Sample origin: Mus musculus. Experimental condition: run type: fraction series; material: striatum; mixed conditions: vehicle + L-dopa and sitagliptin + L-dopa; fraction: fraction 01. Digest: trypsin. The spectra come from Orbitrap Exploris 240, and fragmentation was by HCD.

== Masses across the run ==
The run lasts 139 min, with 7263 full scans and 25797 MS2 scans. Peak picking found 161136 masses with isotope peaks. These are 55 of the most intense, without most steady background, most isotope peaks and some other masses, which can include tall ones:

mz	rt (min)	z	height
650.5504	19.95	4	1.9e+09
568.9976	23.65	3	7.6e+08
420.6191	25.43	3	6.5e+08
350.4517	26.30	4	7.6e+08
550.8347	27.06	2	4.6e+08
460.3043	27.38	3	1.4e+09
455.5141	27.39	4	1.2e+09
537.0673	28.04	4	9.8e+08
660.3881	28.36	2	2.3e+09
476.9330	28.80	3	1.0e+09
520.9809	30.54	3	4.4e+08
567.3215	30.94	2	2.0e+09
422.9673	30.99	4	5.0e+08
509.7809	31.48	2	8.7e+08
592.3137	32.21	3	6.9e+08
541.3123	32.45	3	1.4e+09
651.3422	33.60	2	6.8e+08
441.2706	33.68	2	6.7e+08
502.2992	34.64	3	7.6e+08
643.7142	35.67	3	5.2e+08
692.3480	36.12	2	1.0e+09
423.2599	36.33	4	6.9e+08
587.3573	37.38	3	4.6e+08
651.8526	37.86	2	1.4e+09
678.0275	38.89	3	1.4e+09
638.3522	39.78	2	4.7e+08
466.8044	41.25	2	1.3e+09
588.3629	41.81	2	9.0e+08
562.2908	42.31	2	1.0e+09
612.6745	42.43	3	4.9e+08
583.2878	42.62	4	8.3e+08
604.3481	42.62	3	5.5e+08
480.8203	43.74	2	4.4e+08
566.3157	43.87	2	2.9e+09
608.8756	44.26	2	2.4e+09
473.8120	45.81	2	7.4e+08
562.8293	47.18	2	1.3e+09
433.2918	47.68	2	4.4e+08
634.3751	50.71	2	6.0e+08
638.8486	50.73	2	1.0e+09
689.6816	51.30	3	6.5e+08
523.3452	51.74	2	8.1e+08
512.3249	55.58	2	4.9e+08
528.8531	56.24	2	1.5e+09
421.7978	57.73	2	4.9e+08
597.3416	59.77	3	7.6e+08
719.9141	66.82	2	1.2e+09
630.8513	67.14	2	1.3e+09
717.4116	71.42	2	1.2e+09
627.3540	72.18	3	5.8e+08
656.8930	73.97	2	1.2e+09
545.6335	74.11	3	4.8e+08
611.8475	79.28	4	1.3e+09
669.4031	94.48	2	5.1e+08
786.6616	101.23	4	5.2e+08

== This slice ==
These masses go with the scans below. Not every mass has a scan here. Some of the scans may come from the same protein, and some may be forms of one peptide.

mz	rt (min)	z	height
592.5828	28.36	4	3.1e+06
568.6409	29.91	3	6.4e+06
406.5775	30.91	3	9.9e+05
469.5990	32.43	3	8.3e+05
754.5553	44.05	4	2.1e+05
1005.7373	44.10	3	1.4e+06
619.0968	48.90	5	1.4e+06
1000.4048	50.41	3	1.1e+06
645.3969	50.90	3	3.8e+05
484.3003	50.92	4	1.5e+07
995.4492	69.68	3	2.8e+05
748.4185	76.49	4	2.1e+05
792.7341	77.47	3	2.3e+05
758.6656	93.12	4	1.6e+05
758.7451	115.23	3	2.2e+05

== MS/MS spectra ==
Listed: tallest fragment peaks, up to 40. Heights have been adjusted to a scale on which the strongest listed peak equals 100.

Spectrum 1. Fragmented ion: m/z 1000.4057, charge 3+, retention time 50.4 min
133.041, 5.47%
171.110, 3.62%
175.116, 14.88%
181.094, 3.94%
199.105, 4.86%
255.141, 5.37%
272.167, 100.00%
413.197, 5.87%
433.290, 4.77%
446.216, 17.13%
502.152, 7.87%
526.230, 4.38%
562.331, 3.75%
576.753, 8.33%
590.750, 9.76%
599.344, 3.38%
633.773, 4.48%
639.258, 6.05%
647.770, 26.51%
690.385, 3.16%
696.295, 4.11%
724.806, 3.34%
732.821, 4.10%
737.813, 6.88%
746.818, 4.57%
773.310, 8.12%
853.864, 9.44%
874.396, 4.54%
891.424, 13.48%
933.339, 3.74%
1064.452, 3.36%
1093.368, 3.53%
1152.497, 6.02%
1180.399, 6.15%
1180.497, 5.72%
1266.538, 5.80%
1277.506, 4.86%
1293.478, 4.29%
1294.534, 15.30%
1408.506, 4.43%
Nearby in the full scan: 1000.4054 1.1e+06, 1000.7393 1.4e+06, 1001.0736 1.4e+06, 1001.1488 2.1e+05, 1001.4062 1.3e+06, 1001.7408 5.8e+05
Peak assignments: 175.116 is y1, 272.167 is y2, 773.310 is y6, 933.339 is y7, 1093.368 is y8, 1180.399 is y9, 1293.478 is y10, 1408.506 is y11, 891.424 is b5, 446.216 is b5^2+, 526.230 is b6^2+, 1180.497 is b7, 590.750 is b7^2+, 1294.534 is b8, 647.770 is b8^2+, 696.295 is b9^2+, 746.818 is b10^2+, 853.864 is b12^2+, 255.141 is y2-NH3, 599.344 is b3-NH3, 874.396 is b5-NH3, 1277.506 is b8-NH3, 639.258 is b8-NH3^2+, 737.813 is b10-H2O^2+, 1152.497 is a7, 1266.538 is a8, 171.110 is internal PT-CO, 181.094 is internal PT-H2O, 199.105 is internal PT, 413.197 is internal PTVD, 502.152 is internal PEC(+57.02)D, 133.041 is Imm-C(cam)
Peptide candidates: {"(+229.16)-RMVC(+57.02)DC(+57.02)ENPTVDLSC(+57.02)C(+57.02)PEC(+57.02)DPR": "confident, 99%"}

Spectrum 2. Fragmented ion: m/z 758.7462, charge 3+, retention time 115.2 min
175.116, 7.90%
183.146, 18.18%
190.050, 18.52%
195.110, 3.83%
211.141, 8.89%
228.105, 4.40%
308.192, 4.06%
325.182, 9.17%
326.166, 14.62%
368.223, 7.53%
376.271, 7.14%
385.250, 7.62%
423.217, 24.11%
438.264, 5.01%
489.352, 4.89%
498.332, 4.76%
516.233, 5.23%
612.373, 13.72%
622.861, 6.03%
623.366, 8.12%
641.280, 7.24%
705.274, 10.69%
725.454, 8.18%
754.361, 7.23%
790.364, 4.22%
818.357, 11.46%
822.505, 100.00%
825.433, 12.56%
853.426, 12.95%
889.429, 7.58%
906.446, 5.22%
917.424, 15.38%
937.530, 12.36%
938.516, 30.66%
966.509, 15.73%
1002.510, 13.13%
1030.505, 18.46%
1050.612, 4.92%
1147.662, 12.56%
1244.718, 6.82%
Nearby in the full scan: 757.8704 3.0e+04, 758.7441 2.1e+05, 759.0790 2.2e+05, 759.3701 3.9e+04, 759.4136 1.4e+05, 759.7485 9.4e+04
Peak assignments: 175.116 is y1, 385.250 is y3, 498.332 is y4, 612.373 is y5, 725.454 is y6, 822.505 is y7, 937.530 is y8, 1050.612 is y9, 1147.662 is y10, 1244.718 is y11, 622.861 is y11^2+, 190.050 is b1, 705.274 is b5, 818.357 is b6, 917.424 is b7, 1030.505 is b8, 368.223 is y3-NH3, 641.280 is b5-CH4SO, 754.361 is b6-CH4SO, 853.426 is b7-CH4SO, 966.509 is b8-CH4SO, 790.364 is a6, 889.429 is a7, 1002.510 is a8, 183.146 is internal LP-CO, 195.110 is internal PP, 211.141 is internal LP, 308.192 is internal LPP, 325.182 is internal PLN, 326.166 is internal PLD, 423.217 is internal PPLD, 438.264 is internal PLNL, 516.233 is internal ETER, 623.366 is y11^2+ 13C
Peptide candidates: {"(+42.01)-M(+15.99)ETERLVLPPLDPLNLPLR": "confident, 99%"}

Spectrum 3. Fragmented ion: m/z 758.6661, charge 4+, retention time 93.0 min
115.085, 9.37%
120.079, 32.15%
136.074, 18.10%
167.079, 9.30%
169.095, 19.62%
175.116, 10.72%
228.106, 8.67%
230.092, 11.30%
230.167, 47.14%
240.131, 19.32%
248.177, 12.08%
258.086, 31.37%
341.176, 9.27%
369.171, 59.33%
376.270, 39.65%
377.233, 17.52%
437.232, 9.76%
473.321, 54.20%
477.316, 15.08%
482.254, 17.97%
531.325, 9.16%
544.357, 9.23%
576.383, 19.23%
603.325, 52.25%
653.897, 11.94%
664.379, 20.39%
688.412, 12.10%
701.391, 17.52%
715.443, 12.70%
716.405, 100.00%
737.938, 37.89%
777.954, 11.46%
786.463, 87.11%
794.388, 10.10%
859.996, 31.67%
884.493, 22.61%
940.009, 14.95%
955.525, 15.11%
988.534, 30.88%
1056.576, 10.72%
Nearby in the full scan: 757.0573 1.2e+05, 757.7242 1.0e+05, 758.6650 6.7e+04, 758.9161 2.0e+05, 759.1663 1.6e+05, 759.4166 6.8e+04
Peak assignments: 376.270 is y1, 473.321 is y2, 544.357 is y3, 653.897 is y10^2+, 737.938 is y12^2+, 786.463 is y13^2+, 859.996 is y14^2+, 940.009 is y15^2+, 988.534 is y16^2+, 377.233 is b1, 603.325 is b3, 716.405 is b4, 884.493 is b6, 955.525 is b7, 1056.576 is b8, 777.954 is y13-NH3^2+, 688.412 is a4, 169.095 is internal PA, 230.092 is internal PC(+57.02)-CO, 240.131 is internal PAA, 258.086 is internal PC(+57.02), 341.176 is internal PAAT, 437.232 is internal PELP, 120.079 is Imm-F, 230.167 is intact tag
Peptide candidates: {"(+229.16)-FPELPAATPC(+57.02)FPPAPRPTPTLAPK(+229.16)": "confident, 99%"}

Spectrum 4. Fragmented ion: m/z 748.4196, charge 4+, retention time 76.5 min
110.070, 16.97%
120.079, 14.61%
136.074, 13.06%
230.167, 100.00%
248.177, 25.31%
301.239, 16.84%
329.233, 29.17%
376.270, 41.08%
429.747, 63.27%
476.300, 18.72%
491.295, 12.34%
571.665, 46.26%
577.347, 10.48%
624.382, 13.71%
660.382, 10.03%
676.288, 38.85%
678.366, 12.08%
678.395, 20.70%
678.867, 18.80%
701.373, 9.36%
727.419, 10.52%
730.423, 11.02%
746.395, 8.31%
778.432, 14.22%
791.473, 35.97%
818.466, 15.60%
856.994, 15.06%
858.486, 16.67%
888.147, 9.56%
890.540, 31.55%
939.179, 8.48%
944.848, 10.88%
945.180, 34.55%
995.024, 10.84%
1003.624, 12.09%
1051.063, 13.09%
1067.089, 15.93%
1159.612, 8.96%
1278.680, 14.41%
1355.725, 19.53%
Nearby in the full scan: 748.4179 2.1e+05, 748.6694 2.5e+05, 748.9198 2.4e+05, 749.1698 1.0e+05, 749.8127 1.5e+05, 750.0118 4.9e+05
Peak assignments: 376.270 is y1, 491.295 is y2, 858.486 is y5, 429.747 is y5^2+, 1159.612 is y8, 1355.725 is y10, 678.366 is y10^2+, 856.994 is y11^2+, 571.665 is y11^3+, 1051.063 is y14^2+, 888.147 is y19^3+, 329.233 is b1, 476.300 is b2, 577.347 is b3, 678.395 is b4, 791.473 is b5, 890.540 is b6, 1003.624 is b7, 1278.680 is b9, 818.466 is b10^2+, 1067.089 is b15^2+, 727.419 is y4-NH3, 660.382 is b4-H2O, 301.239 is a1, 746.395 is internal LC(+57.02)DK(+229.16), 120.079 is Imm-F, 230.167 is intact tag, 678.867 is y10^2+ 13C
Peptide candidates: {"(+229.16)-VFTTLVLC(+57.02)DK(+229.16)PVVSDNPRDK(+229.16)": "confident, 99%"}

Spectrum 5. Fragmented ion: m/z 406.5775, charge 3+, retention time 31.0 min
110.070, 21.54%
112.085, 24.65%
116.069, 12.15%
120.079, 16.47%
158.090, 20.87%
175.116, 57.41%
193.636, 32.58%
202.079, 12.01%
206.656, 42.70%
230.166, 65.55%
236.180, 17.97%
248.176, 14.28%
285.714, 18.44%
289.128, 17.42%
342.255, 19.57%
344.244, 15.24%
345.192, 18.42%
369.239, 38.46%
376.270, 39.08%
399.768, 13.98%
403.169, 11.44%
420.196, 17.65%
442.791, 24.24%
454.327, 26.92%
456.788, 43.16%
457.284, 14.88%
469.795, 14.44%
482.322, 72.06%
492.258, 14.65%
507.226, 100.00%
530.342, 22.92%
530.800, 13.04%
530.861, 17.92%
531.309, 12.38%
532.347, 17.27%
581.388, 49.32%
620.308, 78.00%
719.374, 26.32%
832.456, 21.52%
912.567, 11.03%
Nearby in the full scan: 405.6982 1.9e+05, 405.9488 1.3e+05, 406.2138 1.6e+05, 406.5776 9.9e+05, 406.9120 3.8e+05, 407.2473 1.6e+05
Peak assignments: 175.116 is y1, 420.196 is y3, 507.226 is y4, 620.308 is y5, 719.374 is y6, 832.456 is y7, 193.636 is b1^2+, 399.768 is b5^2+, 912.567 is b6, 456.788 is b6^2+, 158.090 is y1-NH3, 289.128 is y2-NH3, 403.169 is y3-NH3, 482.322 is b2-NH3, 581.388 is b3-NH3, 202.079 is internal SN, 112.085 is Imm-R-NH3, 230.166 is intact tag
Peptide candidates: {"(+229.16)-RIVLSNMR": "confident, 99%"}

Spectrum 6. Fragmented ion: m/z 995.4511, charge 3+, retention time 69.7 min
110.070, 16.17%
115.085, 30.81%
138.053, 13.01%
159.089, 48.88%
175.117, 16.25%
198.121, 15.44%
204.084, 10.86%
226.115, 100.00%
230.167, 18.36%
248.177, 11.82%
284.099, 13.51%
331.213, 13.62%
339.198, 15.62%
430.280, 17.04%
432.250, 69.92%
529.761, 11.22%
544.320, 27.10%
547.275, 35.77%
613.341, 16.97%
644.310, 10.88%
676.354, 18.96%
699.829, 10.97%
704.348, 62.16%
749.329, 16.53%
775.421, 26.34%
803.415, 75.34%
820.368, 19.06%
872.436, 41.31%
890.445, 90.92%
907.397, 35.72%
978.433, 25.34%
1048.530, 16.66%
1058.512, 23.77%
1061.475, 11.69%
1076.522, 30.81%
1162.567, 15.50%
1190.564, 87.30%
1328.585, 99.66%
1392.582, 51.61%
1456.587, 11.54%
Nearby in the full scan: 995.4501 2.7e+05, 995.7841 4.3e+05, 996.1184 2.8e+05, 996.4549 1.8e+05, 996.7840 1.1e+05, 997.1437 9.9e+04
Peak assignments: 175.117 is y1, 432.250 is y4, 547.275 is y5, 749.329 is y7, 820.368 is y8, 907.397 is y9, 978.433 is y10, 1456.587 is y14, 331.213 is b1, 430.280 is b2, 544.320 is b3, 704.348 is b4, 803.415 is b5, 890.445 is b6, 1076.522 is b7, 1190.564 is b8, 1061.475 is y11-CH4SO, 1392.582 is y14-CH4SO, 872.436 is b6-H2O, 1058.512 is b7-H2O, 676.354 is a4, 775.421 is a5, 1048.530 is a7, 1162.567 is a8, 198.121 is internal PQ-CO, 226.115 is internal PQ, 339.198 is internal PQI, 159.089 is Imm-W, 230.167 is intact tag
Peptide candidates: {"(+229.16)-TVNC(+57.02)VSWNPQIPSM(+15.99)M(+15.99)ASASDDGTVR": "confident, 99%"}

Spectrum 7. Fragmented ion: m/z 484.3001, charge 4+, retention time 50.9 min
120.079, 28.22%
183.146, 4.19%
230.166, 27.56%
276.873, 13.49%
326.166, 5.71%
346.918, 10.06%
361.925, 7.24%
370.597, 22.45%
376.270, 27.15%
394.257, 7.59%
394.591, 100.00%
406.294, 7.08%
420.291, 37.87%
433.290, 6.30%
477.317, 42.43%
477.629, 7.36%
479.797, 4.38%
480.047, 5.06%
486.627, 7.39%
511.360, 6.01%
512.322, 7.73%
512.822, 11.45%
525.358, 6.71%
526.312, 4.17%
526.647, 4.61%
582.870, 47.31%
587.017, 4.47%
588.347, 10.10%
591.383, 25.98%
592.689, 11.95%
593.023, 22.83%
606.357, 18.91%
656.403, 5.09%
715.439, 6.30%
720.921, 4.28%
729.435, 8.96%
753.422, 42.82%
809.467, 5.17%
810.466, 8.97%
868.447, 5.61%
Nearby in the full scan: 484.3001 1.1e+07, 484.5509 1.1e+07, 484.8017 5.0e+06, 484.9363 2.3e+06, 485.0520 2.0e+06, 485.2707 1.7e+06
Peak assignments: 376.270 is y1, 477.317 is y2, 606.357 is y3, 753.422 is y4, 868.447 is y5, 591.383 is b6^2+, 394.591 is b6^3+, 729.435 is b8^2+, 486.627 is b8^3+, 588.347 is y3-H2O, 420.291 is b3-NH3^2+, 525.358 is b5-NH3^2+, 582.870 is b6-NH3^2+, 656.403 is b7-NH3^2+, 720.921 is b8-NH3^2+, 479.797 is prec-H2O^4+, 480.047 is prec-NH3^4+, 326.166 is internal PLD, 120.079 is Imm-F, 230.166 is intact tag
Peptide candidates: {"(+229.16)-LRK(+229.16)PLDFETK(+229.16)": "confident, 99%"}

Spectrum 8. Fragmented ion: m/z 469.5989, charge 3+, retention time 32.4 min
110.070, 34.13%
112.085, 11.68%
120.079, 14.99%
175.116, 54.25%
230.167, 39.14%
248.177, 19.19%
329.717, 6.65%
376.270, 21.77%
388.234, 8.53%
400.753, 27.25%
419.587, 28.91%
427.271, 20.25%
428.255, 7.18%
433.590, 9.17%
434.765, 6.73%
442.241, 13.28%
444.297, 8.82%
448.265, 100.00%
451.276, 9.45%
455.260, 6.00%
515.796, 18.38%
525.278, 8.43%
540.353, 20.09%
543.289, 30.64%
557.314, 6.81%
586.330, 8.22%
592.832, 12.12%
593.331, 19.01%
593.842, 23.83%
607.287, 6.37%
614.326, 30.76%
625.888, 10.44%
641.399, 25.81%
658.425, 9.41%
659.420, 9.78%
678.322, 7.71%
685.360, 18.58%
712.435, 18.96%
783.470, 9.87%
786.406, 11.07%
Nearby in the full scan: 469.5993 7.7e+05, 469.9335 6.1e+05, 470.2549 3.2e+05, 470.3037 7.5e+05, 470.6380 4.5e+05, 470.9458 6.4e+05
Peak assignments: 175.116 is y1, 444.297 is y3, 658.425 is y5, 329.717 is y5^2+, 400.753 is y7^2+, 451.276 is y8^2+, 515.796 is y9^2+, 607.287 is b3, 678.322 is b4, 427.271 is y3-NH3, 540.353 is y4-NH3, 641.399 is y5-NH3, 712.435 is y6-NH3, 783.470 is y7-NH3, 442.241 is b2-CH4SO, 543.289 is b3-CH4SO, 614.326 is b4-CH4SO, 685.360 is b5-CH4SO, 786.406 is b6-CH4SO, 448.265 is prec-CH4SO^3+, 112.085 is Imm-R-NH3, 230.167 is intact tag
Peptide candidates: {"(+229.16)-M(+15.99)ETAATLLRR": "confident, 99%"}

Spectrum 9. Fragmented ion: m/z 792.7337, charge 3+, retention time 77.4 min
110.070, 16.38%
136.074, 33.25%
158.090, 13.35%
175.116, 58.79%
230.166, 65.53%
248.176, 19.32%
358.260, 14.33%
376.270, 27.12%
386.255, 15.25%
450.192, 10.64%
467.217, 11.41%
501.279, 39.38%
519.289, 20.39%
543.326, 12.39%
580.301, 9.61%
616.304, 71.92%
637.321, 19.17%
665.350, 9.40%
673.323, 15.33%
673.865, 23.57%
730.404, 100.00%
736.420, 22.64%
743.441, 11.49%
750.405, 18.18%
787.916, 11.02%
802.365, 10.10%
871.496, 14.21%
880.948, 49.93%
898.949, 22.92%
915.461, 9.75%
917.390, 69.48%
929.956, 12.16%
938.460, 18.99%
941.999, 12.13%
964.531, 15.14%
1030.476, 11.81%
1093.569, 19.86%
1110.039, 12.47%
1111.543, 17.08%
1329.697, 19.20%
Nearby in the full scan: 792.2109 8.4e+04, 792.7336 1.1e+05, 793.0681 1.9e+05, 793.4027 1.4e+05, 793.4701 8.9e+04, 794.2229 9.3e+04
Peak assignments: 175.116 is y1, 467.217 is y3, 580.301 is y4, 637.321 is y5, 750.405 is y6, 964.531 is y8, 1093.569 is y9, 673.865 is y11^2+, 730.404 is y12^2+, 787.916 is y13^2+, 880.948 is y15^2+, 938.460 is y16^2+, 386.255 is b2, 501.279 is b3, 616.304 is b4, 673.323 is b5, 802.365 is b6, 917.390 is b7, 1030.476 is b8, 898.949 is b15^2+, 158.090 is y1-NH3, 450.192 is y3-NH3, 1329.697 is y11-NH3, 665.350 is y11-NH3^2+, 929.956 is y16-NH3^2+, 358.260 is a2, 136.074 is Imm-Y, 230.166 is intact tag
Peptide candidates: {"(+229.16)-GVDDGEDIPRETLIGIYER": "confident, 99%"}

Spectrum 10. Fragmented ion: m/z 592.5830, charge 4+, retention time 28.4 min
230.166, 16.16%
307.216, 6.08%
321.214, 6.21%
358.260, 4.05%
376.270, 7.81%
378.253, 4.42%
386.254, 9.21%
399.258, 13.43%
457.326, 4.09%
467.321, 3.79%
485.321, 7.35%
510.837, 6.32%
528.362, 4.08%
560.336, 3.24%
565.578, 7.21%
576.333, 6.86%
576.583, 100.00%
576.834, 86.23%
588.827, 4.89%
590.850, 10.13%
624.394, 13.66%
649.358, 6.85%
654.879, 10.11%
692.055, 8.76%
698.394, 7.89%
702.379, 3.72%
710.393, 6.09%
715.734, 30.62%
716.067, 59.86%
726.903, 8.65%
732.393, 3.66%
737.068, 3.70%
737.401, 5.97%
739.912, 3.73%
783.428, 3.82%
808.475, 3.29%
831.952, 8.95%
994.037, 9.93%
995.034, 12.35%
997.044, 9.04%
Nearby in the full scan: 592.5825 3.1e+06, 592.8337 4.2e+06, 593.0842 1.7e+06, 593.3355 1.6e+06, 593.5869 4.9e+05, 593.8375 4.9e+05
Peak assignments: 376.270 is y1, 467.321 is y4^2+, 510.837 is y5^2+, 590.850 is y6^2+, 654.879 is y7^2+, 698.394 is y8^2+, 386.254 is b2, 485.321 is b3, 321.214 is b4^2+, 624.394 is b4-NH3, 808.475 is b6-NH3, 358.260 is a2, 457.326 is a3, 576.583 is prec-CH4SO^4+, 230.166 is intact tag, 576.834 is prec-CH4SO^4+ 13C
Peptide candidates: {"(+229.16)-GVVRPSM(+15.99)SQC(+57.02)SSLK(+229.16)K(+229.16)": "confident, 99%"}

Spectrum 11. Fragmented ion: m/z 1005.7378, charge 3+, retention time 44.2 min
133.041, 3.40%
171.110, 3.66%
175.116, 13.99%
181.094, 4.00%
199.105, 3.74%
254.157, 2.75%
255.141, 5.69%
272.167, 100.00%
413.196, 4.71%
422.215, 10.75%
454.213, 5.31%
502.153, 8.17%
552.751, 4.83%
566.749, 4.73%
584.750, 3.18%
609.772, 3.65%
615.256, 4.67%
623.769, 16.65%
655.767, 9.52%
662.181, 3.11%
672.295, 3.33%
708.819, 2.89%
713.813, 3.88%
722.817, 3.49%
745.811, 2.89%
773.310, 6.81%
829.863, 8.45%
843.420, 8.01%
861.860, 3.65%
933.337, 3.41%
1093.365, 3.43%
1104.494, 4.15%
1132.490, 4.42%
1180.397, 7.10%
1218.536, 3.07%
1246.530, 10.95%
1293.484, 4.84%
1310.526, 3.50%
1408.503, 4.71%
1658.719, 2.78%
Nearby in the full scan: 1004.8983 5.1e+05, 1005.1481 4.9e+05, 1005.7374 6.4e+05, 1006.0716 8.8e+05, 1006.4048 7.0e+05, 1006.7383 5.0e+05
Against scan 1, the neutral mass is about 16.00 Da heavier. Shared peaks include scan 1's y1, y2, y6, y7, y8, y9, y10 and y11. Moved by the same mass, divided by the ion's charge: that scan's b5^2+ to 454.213, b8 to 1310.526, b8^2+ to 655.767, b12^2+ to 861.860.
Peak assignments: 175.116 is y1, 272.167 is y2, 773.310 is y6, 933.337 is y7, 1093.365 is y8, 1180.397 is y9, 1293.484 is y10, 1408.503 is y11, 454.213 is b5^2+, 1310.526 is b8, 655.767 is b8^2+, 861.860 is b12^2+, 254.157 is y2-H2O, 255.141 is y2-NH3, 843.420 is b5-CH4SO, 1132.490 is b7-CH4SO, 1246.530 is b8-CH4SO, 745.811 is b10-H2O^2+, 1658.719 is b12-CH4SO, 171.110 is internal PT-CO, 181.094 is internal PT-H2O, 199.105 is internal PT, 413.196 is internal PTVD, 502.153 is internal PEC(+57.02)D, 133.041 is Imm-C(cam)
Peptide candidates: {"(+229.16)-RM(+15.99)VC(+57.02)DC(+57.02)ENPTVDLSC(+57.02)C(+57.02)PEC(+57.02)DPR": "fairly confident, 90%"}

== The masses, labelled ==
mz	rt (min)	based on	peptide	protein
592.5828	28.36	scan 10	(+229.16)-GVVRPSM(+15.99)SQC(+57.02)SSLK(+229.16)K(+229.16)	Iqsec1
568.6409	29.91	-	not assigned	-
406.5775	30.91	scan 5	(+229.16)-RIVLSNMR	Iqsec1
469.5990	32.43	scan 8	(+229.16)-M(+15.99)ETAATLLRR	Skic2
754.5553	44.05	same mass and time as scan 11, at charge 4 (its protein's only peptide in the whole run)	(+229.16)-RM(+15.99)VC(+57.02)DC(+57.02)ENPTVDLSC(+57.02)C(+57.02)PEC(+57.02)DPR	Nell2 (rests on one peptide)
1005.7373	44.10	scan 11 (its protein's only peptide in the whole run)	(+229.16)-RM(+15.99)VC(+57.02)DC(+57.02)ENPTVDLSC(+57.02)C(+57.02)PEC(+57.02)DPR	Nell2 (rests on one peptide)
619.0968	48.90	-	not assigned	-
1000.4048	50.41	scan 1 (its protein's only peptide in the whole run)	(+229.16)-RMVC(+57.02)DC(+57.02)ENPTVDLSC(+57.02)C(+57.02)PEC(+57.02)DPR	Nell2 (rests on one peptide)
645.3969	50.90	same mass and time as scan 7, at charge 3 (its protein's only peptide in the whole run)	(+229.16)-LRK(+229.16)PLDFETK(+229.16)	Cdh8 (rests on one peptide)
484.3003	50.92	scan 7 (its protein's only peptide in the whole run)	(+229.16)-LRK(+229.16)PLDFETK(+229.16)	Cdh8 (rests on one peptide)
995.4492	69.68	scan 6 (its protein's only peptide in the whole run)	(+229.16)-TVNC(+57.02)VSWNPQIPSM(+15.99)M(+15.99)ASASDDGTVR	Wdr26 (rests on one peptide)
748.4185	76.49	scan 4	(+229.16)-VFTTLVLC(+57.02)DK(+229.16)PVVSDNPRDK(+229.16)	Skic2
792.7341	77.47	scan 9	(+229.16)-GVDDGEDIPRETLIGIYER	Iqsec1
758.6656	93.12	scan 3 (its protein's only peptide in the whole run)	(+229.16)-FPELPAATPC(+57.02)FPPAPRPTPTLAPK(+229.16)	Rnf208 (rests on one peptide)
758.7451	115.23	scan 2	(+42.01)-M(+15.99)ETERLVLPPLDPLNLPLR	Skic2

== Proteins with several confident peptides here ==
- Scans 2, 4 and 8: 3 peptides of Superkiller complex protein 2 (Skic2, Q6NZR5). These scans cover residues 2-20, 867-886 and 1224-1233 of its 1244 residues.
- Scans 5, 9 and 10: 3 peptides of IQ motif and SEC7 domain-containing protein 1 (Iqsec1, Q8R0S2). These scans cover residues 168-175, 686-704 and 879-893 of its 961 residues.